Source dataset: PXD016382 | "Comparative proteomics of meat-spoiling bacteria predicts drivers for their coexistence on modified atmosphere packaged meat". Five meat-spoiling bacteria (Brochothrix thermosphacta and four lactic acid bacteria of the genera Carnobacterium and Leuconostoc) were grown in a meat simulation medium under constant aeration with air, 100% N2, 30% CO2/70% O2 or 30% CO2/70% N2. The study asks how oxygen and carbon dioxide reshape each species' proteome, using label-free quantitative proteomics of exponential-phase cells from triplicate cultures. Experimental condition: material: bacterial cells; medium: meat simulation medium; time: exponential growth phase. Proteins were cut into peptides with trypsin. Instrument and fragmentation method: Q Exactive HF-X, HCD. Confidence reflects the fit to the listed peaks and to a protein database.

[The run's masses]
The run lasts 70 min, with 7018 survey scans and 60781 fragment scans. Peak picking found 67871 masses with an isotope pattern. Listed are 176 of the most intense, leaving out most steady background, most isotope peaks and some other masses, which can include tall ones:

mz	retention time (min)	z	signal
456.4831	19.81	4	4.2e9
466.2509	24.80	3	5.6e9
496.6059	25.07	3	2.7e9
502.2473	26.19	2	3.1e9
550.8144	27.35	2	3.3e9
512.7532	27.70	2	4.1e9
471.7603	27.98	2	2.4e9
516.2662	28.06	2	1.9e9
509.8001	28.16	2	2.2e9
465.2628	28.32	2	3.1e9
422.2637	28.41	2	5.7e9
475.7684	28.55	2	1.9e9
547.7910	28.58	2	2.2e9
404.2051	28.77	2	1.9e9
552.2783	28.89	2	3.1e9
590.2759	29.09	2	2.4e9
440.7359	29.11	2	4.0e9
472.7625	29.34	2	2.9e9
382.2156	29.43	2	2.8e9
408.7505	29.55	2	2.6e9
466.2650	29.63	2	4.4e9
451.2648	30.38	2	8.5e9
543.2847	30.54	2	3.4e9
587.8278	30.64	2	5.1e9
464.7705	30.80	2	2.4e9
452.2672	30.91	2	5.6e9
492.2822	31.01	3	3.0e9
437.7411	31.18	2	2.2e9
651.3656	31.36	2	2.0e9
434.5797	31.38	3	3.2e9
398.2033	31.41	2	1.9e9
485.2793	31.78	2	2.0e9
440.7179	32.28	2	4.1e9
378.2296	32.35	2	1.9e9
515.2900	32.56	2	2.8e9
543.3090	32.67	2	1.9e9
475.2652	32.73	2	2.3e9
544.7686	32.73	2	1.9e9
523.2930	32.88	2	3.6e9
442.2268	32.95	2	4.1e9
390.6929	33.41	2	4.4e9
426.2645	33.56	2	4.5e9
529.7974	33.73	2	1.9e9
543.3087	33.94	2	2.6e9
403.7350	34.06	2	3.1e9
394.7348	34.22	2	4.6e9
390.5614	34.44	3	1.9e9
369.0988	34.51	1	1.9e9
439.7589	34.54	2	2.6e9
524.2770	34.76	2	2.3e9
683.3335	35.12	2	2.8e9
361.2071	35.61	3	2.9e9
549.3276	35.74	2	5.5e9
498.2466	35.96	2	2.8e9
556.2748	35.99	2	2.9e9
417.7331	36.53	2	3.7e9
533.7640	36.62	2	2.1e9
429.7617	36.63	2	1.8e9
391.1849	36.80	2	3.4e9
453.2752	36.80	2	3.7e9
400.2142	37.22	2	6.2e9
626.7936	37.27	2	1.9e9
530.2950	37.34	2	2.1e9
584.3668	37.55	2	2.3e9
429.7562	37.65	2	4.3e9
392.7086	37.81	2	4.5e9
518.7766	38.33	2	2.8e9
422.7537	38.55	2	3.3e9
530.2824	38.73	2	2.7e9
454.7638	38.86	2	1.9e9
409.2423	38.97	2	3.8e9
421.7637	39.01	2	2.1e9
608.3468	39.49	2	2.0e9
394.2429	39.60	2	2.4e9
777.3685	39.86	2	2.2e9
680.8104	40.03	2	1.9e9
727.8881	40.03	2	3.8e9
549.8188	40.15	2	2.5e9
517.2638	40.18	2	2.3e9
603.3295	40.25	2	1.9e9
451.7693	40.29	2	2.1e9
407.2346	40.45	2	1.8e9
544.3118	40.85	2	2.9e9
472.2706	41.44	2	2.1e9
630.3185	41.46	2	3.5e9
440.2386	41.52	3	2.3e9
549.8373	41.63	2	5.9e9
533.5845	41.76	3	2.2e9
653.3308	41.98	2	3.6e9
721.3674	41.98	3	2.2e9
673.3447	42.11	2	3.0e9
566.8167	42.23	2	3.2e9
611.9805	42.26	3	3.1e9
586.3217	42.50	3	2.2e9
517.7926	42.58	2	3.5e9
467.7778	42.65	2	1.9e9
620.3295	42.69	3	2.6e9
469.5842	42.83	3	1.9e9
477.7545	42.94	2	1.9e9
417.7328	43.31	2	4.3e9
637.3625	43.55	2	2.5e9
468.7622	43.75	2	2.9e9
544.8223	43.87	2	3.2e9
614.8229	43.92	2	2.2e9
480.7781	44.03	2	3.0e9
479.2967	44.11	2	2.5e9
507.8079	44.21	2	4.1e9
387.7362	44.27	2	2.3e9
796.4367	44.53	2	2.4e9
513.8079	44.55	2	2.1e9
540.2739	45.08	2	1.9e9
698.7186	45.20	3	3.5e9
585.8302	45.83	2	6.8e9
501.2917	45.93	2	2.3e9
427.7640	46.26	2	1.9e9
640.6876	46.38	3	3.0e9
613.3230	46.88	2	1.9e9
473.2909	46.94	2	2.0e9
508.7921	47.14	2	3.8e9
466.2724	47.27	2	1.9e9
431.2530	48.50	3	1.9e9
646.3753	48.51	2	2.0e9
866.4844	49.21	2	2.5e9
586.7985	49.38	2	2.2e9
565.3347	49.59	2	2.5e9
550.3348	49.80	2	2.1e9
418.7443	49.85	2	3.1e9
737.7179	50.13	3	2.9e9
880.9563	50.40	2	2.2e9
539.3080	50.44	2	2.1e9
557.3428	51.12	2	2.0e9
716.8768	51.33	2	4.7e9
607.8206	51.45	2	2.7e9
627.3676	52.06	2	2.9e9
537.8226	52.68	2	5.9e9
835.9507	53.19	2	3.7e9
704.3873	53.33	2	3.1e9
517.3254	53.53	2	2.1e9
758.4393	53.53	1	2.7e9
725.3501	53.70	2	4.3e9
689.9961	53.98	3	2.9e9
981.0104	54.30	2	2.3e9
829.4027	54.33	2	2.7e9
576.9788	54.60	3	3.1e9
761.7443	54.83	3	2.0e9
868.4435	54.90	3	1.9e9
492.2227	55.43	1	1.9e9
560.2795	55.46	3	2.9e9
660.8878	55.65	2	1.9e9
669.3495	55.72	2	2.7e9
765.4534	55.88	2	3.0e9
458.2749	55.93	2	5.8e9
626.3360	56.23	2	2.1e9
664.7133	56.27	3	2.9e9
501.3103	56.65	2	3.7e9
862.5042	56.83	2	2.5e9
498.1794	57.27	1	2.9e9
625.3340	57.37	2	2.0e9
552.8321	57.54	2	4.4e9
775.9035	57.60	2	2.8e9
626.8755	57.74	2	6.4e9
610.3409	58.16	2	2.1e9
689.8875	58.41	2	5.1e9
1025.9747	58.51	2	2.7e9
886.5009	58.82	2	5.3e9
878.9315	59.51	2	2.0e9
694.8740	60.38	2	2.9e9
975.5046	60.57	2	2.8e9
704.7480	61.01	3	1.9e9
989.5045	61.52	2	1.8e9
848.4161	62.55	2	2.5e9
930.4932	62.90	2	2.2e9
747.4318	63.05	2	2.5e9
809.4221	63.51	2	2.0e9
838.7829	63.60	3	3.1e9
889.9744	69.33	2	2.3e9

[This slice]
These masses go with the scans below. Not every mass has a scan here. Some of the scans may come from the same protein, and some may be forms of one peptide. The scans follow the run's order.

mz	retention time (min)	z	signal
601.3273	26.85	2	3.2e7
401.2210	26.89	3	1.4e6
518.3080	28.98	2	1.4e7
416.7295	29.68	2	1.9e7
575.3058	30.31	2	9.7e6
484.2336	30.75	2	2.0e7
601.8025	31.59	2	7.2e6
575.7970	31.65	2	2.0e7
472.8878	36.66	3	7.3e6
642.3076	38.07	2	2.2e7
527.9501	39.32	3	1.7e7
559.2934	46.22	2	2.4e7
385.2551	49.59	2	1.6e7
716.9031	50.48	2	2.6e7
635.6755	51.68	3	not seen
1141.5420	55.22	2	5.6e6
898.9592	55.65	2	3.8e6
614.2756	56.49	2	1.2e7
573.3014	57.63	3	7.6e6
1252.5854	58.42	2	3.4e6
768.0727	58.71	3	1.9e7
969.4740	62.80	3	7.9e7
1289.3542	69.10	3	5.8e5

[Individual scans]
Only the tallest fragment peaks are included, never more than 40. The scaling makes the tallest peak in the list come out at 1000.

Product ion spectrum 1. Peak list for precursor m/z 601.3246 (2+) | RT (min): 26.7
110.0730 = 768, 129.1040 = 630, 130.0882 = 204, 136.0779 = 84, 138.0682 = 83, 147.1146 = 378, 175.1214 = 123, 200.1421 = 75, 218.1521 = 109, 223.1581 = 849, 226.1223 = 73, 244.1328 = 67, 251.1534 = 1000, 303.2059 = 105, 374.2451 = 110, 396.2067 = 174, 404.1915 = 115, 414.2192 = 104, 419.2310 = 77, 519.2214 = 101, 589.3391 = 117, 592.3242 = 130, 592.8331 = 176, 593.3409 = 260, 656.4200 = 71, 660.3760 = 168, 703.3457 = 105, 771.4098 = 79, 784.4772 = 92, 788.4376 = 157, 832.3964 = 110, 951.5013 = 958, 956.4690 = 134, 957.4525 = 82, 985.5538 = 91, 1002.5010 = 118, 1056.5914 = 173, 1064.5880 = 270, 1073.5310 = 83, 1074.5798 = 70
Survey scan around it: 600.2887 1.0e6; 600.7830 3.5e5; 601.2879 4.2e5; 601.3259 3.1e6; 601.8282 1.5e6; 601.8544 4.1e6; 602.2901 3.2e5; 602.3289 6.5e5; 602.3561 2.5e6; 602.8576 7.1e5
First choice: HLYQASQAGVK
Conf.: probable
Interpreted peaks: imm. H = 110.0730, y1-H2O = 129.1040, y1-NH3 = 130.0882, imm. Y = 136.0779, y1 = 147.1146, a2 = 223.1581, b2 = 251.1534, y3 = 303.2059, y4 = 374.2451, b3-H2O = 396.2067, b3 = 414.2192, y6 = 589.3391, prec-H2O++ = 592.3242, y7 = 660.3760, y8-NH3 = 771.4098, y8 = 788.4376, y9 = 951.5013, b9 = 956.4690, y10 = 1064.5880
Apparently also in the isolation window: RLATTIQSGGAK/2 at m/z 601.85, with y2 = 218.1521, y5 = 419.2310, b6 = 656.4200, b7 = 784.4772, b10 = 985.5538, b11 = 1056.5914

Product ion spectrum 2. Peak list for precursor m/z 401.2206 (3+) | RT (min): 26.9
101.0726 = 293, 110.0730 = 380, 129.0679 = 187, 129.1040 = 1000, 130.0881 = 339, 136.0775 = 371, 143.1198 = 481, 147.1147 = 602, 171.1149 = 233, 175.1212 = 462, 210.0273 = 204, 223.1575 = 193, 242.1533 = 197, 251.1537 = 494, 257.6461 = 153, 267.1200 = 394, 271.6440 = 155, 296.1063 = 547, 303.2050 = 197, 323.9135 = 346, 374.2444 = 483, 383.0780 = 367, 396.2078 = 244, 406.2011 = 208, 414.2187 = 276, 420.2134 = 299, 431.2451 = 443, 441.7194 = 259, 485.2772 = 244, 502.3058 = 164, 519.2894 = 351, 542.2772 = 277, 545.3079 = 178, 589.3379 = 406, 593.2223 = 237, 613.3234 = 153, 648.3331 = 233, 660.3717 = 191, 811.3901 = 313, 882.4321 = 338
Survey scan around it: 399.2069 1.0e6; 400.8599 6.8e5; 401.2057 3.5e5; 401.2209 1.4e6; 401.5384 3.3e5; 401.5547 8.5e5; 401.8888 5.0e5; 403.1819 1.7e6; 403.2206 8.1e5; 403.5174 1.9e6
The same neutral mass as scan 1, in a different charge state and at about the same time. Recurring here: scan 1's b2, b3, y1, y3, y4, y6 and y7.
First choice: HLYQASQAGVK
Conf.: confident
Interpreted peaks: imm. Q = 101.0726, imm. H = 110.0730, y1-H2O = 129.1040, y1-NH3 = 130.0881, imm. Y = 136.0775, y1 = 147.1147, a2 = 223.1575, b2 = 251.1537, b4++ = 271.6440, y3 = 303.2050, y4 = 374.2444, b3-H2O = 396.2078, b7-NH3++ = 406.2011, b3 = 414.2187, b8-NH3++ = 441.7194, y5-NH3 = 485.2772, y5 = 502.3058, b4 = 542.2772, y6 = 589.3379, b5 = 613.3234, y7 = 660.3717, b7-NH3 = 811.3901, b8-NH3 = 882.4321

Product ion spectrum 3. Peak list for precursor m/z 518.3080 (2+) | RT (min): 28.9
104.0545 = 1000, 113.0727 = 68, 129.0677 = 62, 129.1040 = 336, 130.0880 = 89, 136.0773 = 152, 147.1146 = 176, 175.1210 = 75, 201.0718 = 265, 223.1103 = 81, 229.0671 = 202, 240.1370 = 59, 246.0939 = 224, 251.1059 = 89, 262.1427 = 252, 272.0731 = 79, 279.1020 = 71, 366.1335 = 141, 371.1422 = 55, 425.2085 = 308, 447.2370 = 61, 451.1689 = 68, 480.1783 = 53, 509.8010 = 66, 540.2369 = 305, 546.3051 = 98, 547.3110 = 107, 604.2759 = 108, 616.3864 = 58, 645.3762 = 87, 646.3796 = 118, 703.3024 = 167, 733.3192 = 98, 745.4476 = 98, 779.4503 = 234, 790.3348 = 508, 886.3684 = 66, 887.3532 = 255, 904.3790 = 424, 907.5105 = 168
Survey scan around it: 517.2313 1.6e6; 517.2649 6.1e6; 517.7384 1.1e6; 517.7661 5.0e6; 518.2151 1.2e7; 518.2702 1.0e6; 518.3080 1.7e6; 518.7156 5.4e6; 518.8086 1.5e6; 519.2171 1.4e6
First choice: KQYQVLTR
Conf.: probable
Interpreted peaks: imm. Y = 136.0773, y1 = 175.1210, b2-NH3 = 240.1370, y5 = 616.3864, y6 = 779.4503, y7 = 907.5105

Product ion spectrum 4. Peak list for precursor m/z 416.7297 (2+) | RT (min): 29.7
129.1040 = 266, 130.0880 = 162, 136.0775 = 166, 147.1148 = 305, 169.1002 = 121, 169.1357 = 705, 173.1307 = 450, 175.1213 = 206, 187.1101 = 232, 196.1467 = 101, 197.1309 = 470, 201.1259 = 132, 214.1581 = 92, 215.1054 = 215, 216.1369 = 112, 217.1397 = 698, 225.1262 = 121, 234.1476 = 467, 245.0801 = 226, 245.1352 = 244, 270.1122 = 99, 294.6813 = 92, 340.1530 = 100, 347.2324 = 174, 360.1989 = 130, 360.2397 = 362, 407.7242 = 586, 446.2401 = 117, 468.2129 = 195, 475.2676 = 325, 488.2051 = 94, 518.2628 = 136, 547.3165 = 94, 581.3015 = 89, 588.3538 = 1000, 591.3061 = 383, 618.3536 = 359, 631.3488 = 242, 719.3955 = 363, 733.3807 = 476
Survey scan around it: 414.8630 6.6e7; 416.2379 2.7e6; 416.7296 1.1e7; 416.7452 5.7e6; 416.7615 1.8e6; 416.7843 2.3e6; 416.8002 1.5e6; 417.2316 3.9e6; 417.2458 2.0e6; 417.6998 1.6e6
First choice: QLDEISK
Conf.: confident
Interpreted peaks: y1-H2O = 129.1040, y1-NH3 = 130.0880, y1 = 147.1148, a2 = 214.1581, y2-H2O = 216.1369, b2-NH3 = 225.1262, y2 = 234.1476, b3-NH3 = 340.1530, y3 = 347.2324, prec-H2O++ = 407.7242, b4-H2O = 468.2129, b5-H2O = 581.3015, y5 = 591.3061

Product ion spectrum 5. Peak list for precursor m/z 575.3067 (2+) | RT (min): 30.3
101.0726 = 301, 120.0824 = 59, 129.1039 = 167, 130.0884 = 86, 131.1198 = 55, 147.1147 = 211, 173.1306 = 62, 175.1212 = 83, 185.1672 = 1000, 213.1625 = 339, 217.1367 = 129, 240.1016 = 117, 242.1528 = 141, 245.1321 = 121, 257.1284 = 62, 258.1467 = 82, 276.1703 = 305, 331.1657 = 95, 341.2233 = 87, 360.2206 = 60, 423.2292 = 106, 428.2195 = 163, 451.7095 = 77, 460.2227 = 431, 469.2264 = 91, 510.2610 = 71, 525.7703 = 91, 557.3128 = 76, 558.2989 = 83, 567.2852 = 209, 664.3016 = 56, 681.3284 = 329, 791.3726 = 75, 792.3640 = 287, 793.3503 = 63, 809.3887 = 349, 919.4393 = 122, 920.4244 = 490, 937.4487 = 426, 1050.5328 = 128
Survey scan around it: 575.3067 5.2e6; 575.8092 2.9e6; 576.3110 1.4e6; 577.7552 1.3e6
First choice: VLQQNGSFEK
Conf.: confident
Interpreted peaks: imm. Q = 101.0726, imm. F = 120.0824, y1-H2O = 129.1039, y1-NH3 = 130.0884, y1 = 147.1147, a2 = 185.1672, b2 = 213.1625, int. LQ = 242.1528, int. QQ = 257.1284, y2-H2O = 258.1467, b3 = 341.2233, y3 = 423.2292, y8-H2O++ = 460.2227, y8++ = 469.2264, y4 = 510.2610, y9++ = 525.7703, y5 = 567.2852, y6-NH3 = 664.3016, y6 = 681.3284, y7-H2O = 791.3726, y7-NH3 = 792.3640, y7 = 809.3887, y8-H2O = 919.4393, y8-NH3 = 920.4244, y8 = 937.4487, y9 = 1050.5328

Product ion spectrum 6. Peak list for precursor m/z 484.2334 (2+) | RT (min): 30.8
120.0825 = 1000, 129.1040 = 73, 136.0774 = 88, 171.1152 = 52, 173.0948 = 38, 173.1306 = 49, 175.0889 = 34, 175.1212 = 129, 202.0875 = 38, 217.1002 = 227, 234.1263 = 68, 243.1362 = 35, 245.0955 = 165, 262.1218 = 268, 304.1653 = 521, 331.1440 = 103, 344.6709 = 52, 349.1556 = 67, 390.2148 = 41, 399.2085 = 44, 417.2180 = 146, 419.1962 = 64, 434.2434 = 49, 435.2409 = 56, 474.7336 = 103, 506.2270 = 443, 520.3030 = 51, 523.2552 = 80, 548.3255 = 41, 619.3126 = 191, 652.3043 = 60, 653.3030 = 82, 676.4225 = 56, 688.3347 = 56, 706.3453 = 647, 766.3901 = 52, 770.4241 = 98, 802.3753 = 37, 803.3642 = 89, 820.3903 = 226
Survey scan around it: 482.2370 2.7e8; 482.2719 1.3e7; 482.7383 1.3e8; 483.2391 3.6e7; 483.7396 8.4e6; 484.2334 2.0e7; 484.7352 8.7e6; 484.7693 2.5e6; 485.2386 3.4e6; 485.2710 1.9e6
First choice: FNSLSDER
Conf.: confident
Interpreted peaks: imm. F = 120.0825, y1 = 175.1212, a2 = 234.1263, b2-NH3 = 245.0955, b2 = 262.1218, y2 = 304.1653, b3-H2O = 331.1440, y6-H2O++ = 344.6709, b3 = 349.1556, y3 = 419.1962, y4 = 506.2270, y5 = 619.3126, y6-H2O = 688.3347, y6 = 706.3453, y7-H2O = 802.3753, y7-NH3 = 803.3642, y7 = 820.3903

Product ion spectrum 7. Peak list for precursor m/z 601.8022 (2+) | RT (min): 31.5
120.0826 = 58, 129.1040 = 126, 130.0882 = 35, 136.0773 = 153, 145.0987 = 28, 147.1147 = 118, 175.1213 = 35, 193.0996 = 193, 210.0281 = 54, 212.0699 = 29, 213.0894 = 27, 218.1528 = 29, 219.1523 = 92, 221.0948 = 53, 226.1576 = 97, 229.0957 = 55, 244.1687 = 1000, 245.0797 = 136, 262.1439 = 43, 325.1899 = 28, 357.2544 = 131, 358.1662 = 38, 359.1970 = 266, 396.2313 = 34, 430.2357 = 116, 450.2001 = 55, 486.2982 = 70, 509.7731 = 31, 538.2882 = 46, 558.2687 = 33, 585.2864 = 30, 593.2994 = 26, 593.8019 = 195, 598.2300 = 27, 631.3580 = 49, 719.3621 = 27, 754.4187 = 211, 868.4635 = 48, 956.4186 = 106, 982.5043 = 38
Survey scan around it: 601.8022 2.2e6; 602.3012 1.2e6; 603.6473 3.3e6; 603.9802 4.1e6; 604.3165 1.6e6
First choice: GYNNPNLAPDK
Conf.: confident
Interpreted peaks: y1-H2O = 129.1040, y1-NH3 = 130.0882, imm. Y = 136.0773, y1 = 147.1147, a2 = 193.0996, b2 = 221.0948, y2 = 262.1439, int. PNL = 325.1899, y3 = 359.1970, int. PNLA = 396.2313, y4 = 430.2357, y7 = 754.4187, y8 = 868.4635, y9 = 982.5043

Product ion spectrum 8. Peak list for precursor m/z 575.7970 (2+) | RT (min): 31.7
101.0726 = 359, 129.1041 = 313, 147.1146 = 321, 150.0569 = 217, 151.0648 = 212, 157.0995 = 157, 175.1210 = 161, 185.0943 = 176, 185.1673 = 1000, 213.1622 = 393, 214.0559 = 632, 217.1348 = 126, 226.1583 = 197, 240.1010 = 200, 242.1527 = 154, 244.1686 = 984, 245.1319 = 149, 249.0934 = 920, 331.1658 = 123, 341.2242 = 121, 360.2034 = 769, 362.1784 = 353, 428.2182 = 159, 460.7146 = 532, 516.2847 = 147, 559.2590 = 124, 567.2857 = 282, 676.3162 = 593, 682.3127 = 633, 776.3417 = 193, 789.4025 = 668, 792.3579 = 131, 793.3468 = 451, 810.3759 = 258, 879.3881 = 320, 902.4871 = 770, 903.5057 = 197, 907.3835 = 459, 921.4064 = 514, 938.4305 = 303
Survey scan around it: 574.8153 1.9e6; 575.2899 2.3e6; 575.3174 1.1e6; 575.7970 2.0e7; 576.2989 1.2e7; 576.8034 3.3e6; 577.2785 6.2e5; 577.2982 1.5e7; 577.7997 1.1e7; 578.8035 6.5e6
Against scan 5, this peptide measures about 0.98 Da heavier. Recurring here: scan 5's b2, b3, y1 and y5. Moved by the same mass: that scan's y6 to 682.3127, y7 to 810.3759, y8 to 938.4305.
First choice: VLQQN[+0.9840]GSFEK
Conf.: confident
Interpreted peaks: imm. Q = 101.0726, y1-H2O = 129.1041, y1 = 147.1146, a2 = 185.1673, b2 = 213.1622, b3 = 341.2242, y8-H2O++ = 460.7146, y5 = 567.2857, y6 = 682.3127, y7-H2O = 792.3579, y7-NH3 = 793.3468, y7 = 810.3759, y8-NH3 = 921.4064, y8 = 938.4305

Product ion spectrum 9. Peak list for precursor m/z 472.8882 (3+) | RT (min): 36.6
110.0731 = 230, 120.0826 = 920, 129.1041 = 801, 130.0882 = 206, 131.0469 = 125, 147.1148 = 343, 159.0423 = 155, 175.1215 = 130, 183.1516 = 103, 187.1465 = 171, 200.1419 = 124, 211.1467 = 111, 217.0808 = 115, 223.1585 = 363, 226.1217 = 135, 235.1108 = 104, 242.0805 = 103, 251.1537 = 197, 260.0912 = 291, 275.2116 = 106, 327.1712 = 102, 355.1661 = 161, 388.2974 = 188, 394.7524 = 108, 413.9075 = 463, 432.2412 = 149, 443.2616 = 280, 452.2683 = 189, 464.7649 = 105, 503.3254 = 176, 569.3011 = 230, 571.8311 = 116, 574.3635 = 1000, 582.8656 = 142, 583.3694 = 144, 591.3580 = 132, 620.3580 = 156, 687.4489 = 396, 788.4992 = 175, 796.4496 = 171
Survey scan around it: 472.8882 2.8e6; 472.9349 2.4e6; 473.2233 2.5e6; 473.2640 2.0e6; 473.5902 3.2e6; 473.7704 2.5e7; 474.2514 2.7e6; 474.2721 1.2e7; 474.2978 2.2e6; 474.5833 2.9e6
First choice: FDEENNVHWAR
Conf.: probable
Interpreted peaks: imm. H = 110.0731, imm. F = 120.0826, y1 = 175.1215, a2 = 235.1108, y3 = 432.2412, y4 = 569.3011

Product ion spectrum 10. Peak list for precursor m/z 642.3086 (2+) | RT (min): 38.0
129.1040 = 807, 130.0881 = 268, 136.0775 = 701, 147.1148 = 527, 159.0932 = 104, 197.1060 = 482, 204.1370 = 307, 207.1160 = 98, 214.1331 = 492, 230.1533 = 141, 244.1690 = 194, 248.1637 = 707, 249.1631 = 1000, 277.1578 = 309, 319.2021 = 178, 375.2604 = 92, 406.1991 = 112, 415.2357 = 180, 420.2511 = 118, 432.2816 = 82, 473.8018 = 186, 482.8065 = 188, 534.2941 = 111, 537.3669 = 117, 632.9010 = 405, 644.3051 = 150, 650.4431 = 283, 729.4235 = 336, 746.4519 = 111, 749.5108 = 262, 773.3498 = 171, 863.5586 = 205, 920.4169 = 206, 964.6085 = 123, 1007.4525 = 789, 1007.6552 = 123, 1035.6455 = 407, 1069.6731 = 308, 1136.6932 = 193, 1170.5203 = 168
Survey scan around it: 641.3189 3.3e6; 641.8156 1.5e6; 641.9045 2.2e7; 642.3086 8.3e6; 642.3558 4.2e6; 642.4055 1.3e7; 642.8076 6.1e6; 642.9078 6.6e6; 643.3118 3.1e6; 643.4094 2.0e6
First choice: IYSFENDGNPK
Conf.: confident
Interpreted peaks: y1-H2O = 129.1040, y1-NH3 = 130.0881, imm. Y = 136.0775, y1 = 147.1148, y2 = 244.1690, a2 = 249.1631, b2 = 277.1578, y4 = 415.2357, y6 = 644.3051, y7 = 773.3498, y8 = 920.4169, y9 = 1007.4525, y10 = 1170.5203
Apparently also in the isolation window: GRPIIIVNTATK/2 at m/z 641.90, with b2 = 214.1331, y2 = 248.1637, y3 = 319.2021, y4 = 420.2511, y5 = 534.2941, b6 = 650.4431, y7 = 746.4519, b7 = 749.5108, b8 = 863.5586, b9 = 964.6085, b10 = 1035.6455, y10 = 1069.6731, b11 = 1136.6932

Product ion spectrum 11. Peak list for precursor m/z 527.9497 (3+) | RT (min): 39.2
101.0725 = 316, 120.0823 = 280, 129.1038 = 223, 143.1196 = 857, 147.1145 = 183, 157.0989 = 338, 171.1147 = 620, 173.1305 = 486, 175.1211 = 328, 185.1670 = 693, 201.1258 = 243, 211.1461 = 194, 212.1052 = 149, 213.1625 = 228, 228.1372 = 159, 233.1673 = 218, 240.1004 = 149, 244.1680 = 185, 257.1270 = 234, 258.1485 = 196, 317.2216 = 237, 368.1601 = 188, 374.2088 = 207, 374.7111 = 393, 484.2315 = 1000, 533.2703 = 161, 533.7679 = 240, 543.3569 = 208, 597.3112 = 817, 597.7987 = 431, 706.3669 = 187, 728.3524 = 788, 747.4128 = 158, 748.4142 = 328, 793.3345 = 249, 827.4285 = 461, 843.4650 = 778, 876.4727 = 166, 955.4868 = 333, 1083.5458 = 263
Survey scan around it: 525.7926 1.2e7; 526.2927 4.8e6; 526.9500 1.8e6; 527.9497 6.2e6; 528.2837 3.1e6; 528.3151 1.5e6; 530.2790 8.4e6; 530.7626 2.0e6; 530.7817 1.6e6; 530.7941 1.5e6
First choice: VASLQQQVMIGHDR
Conf.: confident
Interpreted peaks: imm. Q = 101.0725, a2 = 143.1196, b2 = 171.1147, int. SL-CO = 173.1305, y1 = 175.1211, int. SL = 201.1258, int. QV = 228.1372, int. QQ = 257.1270, b3 = 258.1485, y4 = 484.2315, y9-H2O++ = 533.2703, y9-NH3++ = 533.7679, y5 = 597.3112, y10-NH3++ = 597.7987, y12++ = 706.3669, y6 = 728.3524, y7 = 827.4285, y8 = 955.4868, y9 = 1083.5458

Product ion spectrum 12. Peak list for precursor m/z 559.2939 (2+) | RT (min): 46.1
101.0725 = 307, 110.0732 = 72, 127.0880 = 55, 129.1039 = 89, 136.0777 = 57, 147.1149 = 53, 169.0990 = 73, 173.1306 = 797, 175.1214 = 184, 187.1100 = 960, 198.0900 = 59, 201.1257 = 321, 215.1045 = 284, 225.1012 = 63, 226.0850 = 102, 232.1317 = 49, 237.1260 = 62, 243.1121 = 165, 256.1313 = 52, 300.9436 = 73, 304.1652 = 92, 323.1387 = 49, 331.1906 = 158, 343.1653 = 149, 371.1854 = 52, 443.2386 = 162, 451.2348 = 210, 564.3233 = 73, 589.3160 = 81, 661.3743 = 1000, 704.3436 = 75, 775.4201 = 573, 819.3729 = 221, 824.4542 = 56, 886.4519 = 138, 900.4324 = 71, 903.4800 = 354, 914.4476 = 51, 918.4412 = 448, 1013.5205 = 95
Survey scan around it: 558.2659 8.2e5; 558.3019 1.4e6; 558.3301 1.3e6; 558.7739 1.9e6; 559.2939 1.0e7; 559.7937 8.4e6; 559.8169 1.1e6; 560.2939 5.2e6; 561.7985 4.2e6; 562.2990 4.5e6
First choice: DVQNPLFER
Conf.: confident
Interpreted peaks: imm. Q = 101.0725, y1 = 175.1214, a2 = 187.1100, b2 = 215.1045, int. QN = 243.1121, y2 = 304.1652, y5++ = 331.1906, b3 = 343.1653, y7-H2O++ = 443.2386, y3 = 451.2348, y4 = 564.3233, y5 = 661.3743, y6 = 775.4201, y7-NH3 = 886.4519, y7 = 903.4800

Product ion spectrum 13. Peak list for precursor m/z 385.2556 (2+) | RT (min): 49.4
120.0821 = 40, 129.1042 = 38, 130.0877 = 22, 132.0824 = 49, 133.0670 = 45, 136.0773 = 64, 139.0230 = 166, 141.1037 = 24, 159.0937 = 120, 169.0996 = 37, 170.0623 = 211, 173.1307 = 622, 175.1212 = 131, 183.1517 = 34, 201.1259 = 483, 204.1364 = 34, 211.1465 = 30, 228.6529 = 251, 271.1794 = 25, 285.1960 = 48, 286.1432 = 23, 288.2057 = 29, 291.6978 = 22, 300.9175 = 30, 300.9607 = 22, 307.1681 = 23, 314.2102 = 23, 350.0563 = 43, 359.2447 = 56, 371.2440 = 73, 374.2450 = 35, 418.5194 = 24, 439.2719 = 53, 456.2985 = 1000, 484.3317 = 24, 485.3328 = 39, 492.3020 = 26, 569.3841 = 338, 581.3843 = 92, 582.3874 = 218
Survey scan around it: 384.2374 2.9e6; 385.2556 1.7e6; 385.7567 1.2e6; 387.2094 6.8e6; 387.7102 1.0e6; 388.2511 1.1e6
First choice: SLLPALR
Conf.: confident
Interpreted peaks: int. PA-CO = 141.1037, int. PA = 169.0996, a2 = 173.1307, y1 = 175.1212, int. LP-CO = 183.1517, b2 = 201.1259, int. LP = 211.1465, y4++ = 228.6529, y2-NH3 = 271.1794, y5++ = 285.1960, y2 = 288.2057, b3 = 314.2102, y3 = 359.2447, y4-NH3 = 439.2719, y4 = 456.2985, y5 = 569.3841

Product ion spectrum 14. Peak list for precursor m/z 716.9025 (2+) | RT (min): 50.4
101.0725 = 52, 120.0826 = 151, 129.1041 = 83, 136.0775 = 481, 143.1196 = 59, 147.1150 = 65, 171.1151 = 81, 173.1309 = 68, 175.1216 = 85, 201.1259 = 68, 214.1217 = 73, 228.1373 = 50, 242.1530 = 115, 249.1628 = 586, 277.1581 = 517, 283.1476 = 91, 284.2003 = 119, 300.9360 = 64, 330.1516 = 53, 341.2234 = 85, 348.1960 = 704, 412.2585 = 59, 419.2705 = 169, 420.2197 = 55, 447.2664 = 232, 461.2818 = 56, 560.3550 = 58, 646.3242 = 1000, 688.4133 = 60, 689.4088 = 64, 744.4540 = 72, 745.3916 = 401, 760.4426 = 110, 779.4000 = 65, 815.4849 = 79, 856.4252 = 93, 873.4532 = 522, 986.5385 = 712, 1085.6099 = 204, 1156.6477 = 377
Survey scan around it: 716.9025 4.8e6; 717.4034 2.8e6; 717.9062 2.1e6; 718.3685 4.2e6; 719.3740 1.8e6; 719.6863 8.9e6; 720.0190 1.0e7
First choice: YIAVLQVPETSGR
Conf.: confident
Interpreted peaks: imm. Q = 101.0725, imm. Y = 136.0775, int. AV-CO = 143.1196, int. AV = 171.1151, y1 = 175.1216, int. QV = 228.1373, int. LQ = 242.1530, a2 = 249.1628, b2 = 277.1581, int. IAV = 284.2003, int. VLQ = 341.2234, b3 = 348.1960, int. AVLQ = 412.2585, a4 = 419.2705, b4 = 447.2664, b5 = 560.3550, y6 = 646.3242, b6 = 688.4133, y7 = 745.3916, y8-NH3 = 856.4252, y8 = 873.4532, y9 = 986.5385, y10 = 1085.6099, y11 = 1156.6477

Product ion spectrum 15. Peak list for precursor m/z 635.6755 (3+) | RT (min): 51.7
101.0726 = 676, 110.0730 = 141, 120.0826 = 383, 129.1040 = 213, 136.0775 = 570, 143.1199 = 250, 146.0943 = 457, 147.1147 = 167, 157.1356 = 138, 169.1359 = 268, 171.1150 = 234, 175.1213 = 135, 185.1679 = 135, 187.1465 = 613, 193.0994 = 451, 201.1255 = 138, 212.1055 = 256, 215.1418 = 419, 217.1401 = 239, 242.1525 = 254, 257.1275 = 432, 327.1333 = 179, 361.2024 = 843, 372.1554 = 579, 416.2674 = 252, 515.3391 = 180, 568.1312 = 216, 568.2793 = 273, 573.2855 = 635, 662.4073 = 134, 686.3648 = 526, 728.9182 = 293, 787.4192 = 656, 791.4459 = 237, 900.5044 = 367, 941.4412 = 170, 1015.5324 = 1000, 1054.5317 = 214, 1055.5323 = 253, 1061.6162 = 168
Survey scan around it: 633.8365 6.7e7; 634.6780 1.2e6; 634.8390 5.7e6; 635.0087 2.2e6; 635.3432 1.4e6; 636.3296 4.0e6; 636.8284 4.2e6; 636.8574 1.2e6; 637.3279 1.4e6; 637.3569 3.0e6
First choice: GYNNPNLAPDKLFNSIK
Conf.: probable
Interpreted peaks: imm. F = 120.0826, y1-H2O = 129.1040, imm. Y = 136.0775, y1 = 147.1147, a2 = 193.0994, y13++ = 728.9182, b9 = 941.4412, y9 = 1061.6162

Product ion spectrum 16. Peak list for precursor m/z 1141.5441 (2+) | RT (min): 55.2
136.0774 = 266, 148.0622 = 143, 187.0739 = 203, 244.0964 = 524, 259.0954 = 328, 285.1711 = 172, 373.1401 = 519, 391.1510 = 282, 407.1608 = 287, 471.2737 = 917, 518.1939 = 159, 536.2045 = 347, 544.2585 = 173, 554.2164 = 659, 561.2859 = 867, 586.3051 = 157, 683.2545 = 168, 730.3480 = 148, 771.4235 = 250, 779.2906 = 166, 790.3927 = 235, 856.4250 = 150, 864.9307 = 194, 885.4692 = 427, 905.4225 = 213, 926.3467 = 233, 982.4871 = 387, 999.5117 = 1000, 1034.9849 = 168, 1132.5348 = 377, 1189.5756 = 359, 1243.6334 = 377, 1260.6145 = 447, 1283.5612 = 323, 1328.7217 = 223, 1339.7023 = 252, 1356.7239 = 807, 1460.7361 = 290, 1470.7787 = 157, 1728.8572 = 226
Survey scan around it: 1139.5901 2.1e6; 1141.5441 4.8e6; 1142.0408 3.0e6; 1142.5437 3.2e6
First choice: QRFEPLNNPFINEEYGGEE
Conf.: probable
Interpreted peaks: imm. Y = 136.0774, y1 = 148.0622, int. GE = 187.0739, int. NE = 244.0964, y2-H2O = 259.0954, b2 = 285.1711, y4-H2O = 373.1401, y4 = 391.1510, int. EYGG = 407.1608, y5-H2O = 536.2045, b4-NH3 = 544.2585, y5 = 554.2164, b4 = 561.2859, y6 = 683.2545, int. PFINEE = 730.3480, b6 = 771.4235, b14-NH3++ = 856.4250, b14++ = 864.9307, b7 = 885.4692, y8 = 926.3467, b8-NH3 = 982.4871, b8 = 999.5117, prec-H2O++ = 1132.5348, b10 = 1243.6334, y11 = 1283.5612, a11 = 1328.7217, b11-NH3 = 1339.7023, b11 = 1356.7239, b12 = 1470.7787, b14 = 1728.8572

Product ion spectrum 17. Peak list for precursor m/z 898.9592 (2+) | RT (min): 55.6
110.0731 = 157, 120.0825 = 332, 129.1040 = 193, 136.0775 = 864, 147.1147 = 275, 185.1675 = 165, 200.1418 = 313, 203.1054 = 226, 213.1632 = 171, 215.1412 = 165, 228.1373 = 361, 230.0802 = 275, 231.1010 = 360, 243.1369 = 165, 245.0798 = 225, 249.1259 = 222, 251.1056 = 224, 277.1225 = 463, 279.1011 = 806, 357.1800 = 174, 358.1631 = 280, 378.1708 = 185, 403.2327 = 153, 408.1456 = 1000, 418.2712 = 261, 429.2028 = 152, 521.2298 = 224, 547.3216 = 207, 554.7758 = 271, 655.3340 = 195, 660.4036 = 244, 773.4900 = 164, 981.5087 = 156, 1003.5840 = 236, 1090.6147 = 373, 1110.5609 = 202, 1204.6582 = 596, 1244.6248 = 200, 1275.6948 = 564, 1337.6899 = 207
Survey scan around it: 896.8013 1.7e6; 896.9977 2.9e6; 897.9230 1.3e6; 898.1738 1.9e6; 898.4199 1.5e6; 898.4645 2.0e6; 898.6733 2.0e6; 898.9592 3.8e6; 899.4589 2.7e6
First choice: YDELANSTEILETGIK picked at isotope +1
Conf.: probable
Interpreted peaks: y1-H2O = 129.1040, imm. Y = 136.0775, y1 = 147.1147, int. TE-CO = 203.1054, int. EL-CO = 215.1412, int. TE = 231.1010, int. EL = 243.1369, int. DE = 245.0798, a2 = 251.1056, b2 = 279.1011, int. DEL = 358.1631, b3 = 408.1456, y4 = 418.2712, int. DELA = 429.2028, b4 = 521.2298, y5 = 547.3216, y6 = 660.4036, y7 = 773.4900, y9 = 1003.5840, y10 = 1090.6147, y11 = 1204.6582, y12 = 1275.6948

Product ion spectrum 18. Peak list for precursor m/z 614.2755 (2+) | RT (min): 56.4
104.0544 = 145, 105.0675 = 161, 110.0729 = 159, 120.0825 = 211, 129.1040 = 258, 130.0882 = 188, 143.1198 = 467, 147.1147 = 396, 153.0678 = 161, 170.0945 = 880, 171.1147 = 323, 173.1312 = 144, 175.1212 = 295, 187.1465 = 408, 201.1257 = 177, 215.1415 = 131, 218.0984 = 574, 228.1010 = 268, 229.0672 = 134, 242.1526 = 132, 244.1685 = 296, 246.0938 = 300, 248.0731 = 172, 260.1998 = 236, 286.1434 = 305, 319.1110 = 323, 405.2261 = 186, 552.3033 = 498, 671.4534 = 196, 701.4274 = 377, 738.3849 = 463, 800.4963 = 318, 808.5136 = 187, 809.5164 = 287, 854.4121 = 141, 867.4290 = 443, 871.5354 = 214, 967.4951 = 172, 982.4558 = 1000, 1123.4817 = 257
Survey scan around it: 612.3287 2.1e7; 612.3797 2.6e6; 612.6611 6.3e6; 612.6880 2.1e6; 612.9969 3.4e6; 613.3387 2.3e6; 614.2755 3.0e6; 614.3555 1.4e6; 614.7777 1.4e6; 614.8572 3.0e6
First choice: NMDEWFMVR
Conf.: confident
Interpreted peaks: imm. M = 104.0544, imm. F = 120.0825, y1 = 175.1212, a2 = 218.0984, b2-NH3 = 229.0672, b2 = 246.0938, y4 = 552.3033, y5 = 738.3849, y6 = 867.4290, y7 = 982.4558
Apparently also in the isolation window: GLDAAVAVEAALK/2 at m/z 614.36, with y1 = 147.1147, b2 = 171.1147, y2 = 260.1998, b3 = 286.1434, y7 = 701.4274, y8 = 800.4963, y9 = 871.5354

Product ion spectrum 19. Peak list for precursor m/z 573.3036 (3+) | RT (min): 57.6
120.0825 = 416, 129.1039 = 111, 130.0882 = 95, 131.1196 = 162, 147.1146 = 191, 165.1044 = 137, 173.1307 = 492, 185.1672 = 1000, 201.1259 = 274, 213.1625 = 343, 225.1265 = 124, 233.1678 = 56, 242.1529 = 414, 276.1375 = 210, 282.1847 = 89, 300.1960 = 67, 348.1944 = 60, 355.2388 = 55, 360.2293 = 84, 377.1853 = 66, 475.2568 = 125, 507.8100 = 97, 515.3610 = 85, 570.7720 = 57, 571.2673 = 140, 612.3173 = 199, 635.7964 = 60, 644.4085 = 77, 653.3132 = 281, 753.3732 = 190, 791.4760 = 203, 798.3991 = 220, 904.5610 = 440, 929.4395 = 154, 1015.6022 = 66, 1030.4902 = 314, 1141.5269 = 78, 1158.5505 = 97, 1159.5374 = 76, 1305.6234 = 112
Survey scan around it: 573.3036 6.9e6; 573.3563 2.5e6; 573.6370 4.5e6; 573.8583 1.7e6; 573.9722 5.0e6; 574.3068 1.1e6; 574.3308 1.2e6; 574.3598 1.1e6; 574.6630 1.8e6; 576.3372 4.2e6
First choice: VLSIFQTMWHDNVK
Conf.: confident
Interpreted peaks: imm. F = 120.0825, y1-H2O = 129.1039, y1-NH3 = 130.0882, y1 = 147.1146, int. LS-CO = 173.1307, a2 = 185.1672, int. LS = 201.1259, b2 = 213.1625, int. FQ = 276.1375, b3-H2O = 282.1847, b3 = 300.1960, int. SIF = 348.1944, y3 = 360.2293, int. FQT = 377.1853, y4 = 475.2568, y9-H2O++ = 570.7720, y9-NH3++ = 571.2673, y5 = 612.3173, y10++ = 653.3132, y12++ = 753.3732, y6 = 798.3991, y7 = 929.4395, y8 = 1030.4902, y9-NH3 = 1141.5269, y9 = 1158.5505, y10 = 1305.6234

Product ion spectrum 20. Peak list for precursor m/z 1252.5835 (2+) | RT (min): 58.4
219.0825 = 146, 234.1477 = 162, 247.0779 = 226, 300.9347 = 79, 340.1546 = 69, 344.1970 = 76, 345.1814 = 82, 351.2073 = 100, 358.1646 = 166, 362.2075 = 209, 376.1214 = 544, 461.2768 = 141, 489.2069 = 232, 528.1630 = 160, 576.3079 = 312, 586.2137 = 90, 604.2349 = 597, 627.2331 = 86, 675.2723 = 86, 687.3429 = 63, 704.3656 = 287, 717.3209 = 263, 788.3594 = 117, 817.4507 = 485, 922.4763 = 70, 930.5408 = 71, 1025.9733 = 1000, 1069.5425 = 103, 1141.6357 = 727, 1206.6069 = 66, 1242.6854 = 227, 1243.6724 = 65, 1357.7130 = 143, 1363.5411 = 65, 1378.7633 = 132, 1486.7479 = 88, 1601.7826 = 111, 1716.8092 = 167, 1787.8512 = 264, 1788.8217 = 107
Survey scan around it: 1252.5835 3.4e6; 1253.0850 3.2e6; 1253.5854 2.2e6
First choice: DMELDIADDEDTPNILQDVQSK
Conf.: confident
Interpreted peaks: a2 = 219.0825, y2 = 234.1477, b2 = 247.0779, int. ELD-H2O = 340.1546, y3-H2O = 344.1970, y3-NH3 = 345.1814, int. ELD = 358.1646, y3 = 362.2075, b3 = 376.1214, y4 = 461.2768, b4 = 489.2069, y5 = 576.3079, b5 = 604.2349, y6-NH3 = 687.3429, y6 = 704.3656, b6 = 717.3209, b7 = 788.3594, y7 = 817.4507, y8 = 930.5408, y10 = 1141.6357, y11 = 1242.6854, y12 = 1357.7130, b12 = 1363.5411, y13 = 1486.7479, y14 = 1601.7826, y15 = 1716.8092, y16 = 1787.8512

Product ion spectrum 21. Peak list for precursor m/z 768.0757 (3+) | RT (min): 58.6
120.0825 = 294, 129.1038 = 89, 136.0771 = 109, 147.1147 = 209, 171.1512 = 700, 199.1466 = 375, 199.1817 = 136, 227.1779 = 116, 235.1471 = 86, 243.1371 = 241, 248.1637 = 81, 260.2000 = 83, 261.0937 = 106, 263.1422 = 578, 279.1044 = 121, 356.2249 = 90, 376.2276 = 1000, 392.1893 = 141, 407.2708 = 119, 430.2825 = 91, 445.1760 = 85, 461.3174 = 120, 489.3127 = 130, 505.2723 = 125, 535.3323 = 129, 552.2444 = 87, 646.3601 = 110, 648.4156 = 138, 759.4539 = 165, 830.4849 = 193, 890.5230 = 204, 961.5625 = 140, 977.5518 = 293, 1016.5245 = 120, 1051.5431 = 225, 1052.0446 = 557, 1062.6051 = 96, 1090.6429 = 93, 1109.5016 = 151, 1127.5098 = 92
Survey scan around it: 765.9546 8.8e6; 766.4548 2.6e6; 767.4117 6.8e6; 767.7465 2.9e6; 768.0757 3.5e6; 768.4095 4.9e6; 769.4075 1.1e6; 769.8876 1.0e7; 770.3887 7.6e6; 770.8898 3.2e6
First choice: EGFEILHADDLTANQIQFLK
Conf.: probable
Interpreted peaks: imm. F = 120.0825, y1-H2O = 129.1038, y1 = 147.1147, y2 = 260.2000, int. EIL = 356.2249, y3 = 407.2708, b4-H2O = 445.1760, y4 = 535.3323, y5 = 648.4156, y6-NH3 = 759.4539, y7 = 890.5230, y8 = 961.5625, y9 = 1062.6051, b10-H2O = 1109.5016, b10 = 1127.5098

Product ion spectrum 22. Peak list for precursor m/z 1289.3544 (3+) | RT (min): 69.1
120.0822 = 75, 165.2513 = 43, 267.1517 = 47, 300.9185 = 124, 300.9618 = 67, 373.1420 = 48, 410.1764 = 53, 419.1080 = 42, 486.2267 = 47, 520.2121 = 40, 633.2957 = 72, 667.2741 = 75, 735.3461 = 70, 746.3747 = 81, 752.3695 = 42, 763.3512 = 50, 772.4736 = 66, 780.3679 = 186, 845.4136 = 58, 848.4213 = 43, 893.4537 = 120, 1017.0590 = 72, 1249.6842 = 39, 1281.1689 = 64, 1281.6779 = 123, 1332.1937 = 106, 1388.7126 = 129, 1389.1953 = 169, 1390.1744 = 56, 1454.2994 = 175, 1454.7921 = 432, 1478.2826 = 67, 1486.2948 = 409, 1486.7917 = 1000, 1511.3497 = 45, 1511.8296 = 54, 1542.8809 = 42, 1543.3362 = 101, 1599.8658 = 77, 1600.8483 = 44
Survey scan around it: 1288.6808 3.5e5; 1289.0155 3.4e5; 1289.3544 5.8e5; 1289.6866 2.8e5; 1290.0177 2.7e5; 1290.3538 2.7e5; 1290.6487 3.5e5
First choice: FFDQELLPVLTPM[+15.9949]AVDTTRPFPFLAN[+0.9840]DTLNIGVR picked at isotope +1
Conf.: probable
Interpreted peaks: imm. F = 120.0822, a2 = 267.1517, int. DQE = 373.1420, b3 = 410.1764, int. DQEL = 486.2267, b4-H2O = 520.2121, b5 = 667.2741, a6 = 752.3695, b6-NH3 = 763.3512, y7 = 772.4736, b6 = 780.3679, b7 = 893.4537, y18++ = 1017.0590, y23++ = 1281.6779, y24++ = 1332.1937, y25++ = 1388.7126, y27-CH4SO++ = 1454.7921, y27-NH3++ = 1478.2826, y27++ = 1486.7917, y28++ = 1543.3362, y29++ = 1599.8658, b14-H2O = 1600.8483

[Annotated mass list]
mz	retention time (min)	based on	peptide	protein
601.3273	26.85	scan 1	HLYQASQAGVK	ppk
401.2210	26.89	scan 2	HLYQASQAGVK	ppk
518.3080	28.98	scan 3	KQYQVLTR	ppk
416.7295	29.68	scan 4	QLDEISK	ppk
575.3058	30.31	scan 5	VLQQNGSFEK	ppk
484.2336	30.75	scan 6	FNSLSDER	ppk
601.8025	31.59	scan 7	GYNNPNLAPDK	ppk
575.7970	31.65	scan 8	VLQQN[+0.9840]GSFEK	ppk
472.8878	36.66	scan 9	FDEENNVHWAR	ppk
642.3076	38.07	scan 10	IYSFENDGNPK	ppk
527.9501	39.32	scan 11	VASLQQQVMIGHDR	ppk
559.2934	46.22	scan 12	DVQNPLFER	ppk
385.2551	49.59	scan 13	SLLPALR	ppk
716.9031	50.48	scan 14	YIAVLQVPETSGR	ppk
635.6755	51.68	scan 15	GYNNPNLAPDKLFNSIK	ppk
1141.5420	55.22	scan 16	QRFEPLNNPFINEEYGGEE	ppk
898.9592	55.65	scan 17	YDELANSTEILETGIK picked at isotope +1	atpD
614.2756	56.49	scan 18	NMDEWFMVR	ppk
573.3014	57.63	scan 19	VLSIFQTMWHDNVK	ppk
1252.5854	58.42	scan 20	DMELDIADDEDTPNILQDVQSK	ppk
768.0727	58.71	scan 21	EGFEILHADDLTANQIQFLK	ppk
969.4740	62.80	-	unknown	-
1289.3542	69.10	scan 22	FFDQELLPVLTPM[+15.9949]AVDTTRPFPFLAN[+0.9840]DTLNIGVR picked at isotope +1	ppk

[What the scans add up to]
- Scans 1, 2, 3, 4, 5, 6, 7, 8, 9, 10, 11, 12, 13, 14, 15, 16, 18, 19, 20, 21 and 22: 19 peptides of Polyphosphate kinase (ppk, A0AB35G0G9). These scans cover residues 30-38, 48-70, 81-87, 95-109, 111-130, 132-165, 176-188, 229-250, 318-334, 403-413, 534-541, 545-555, 592-602, 634-647, 650-659 and 696-714 of its 714 residues.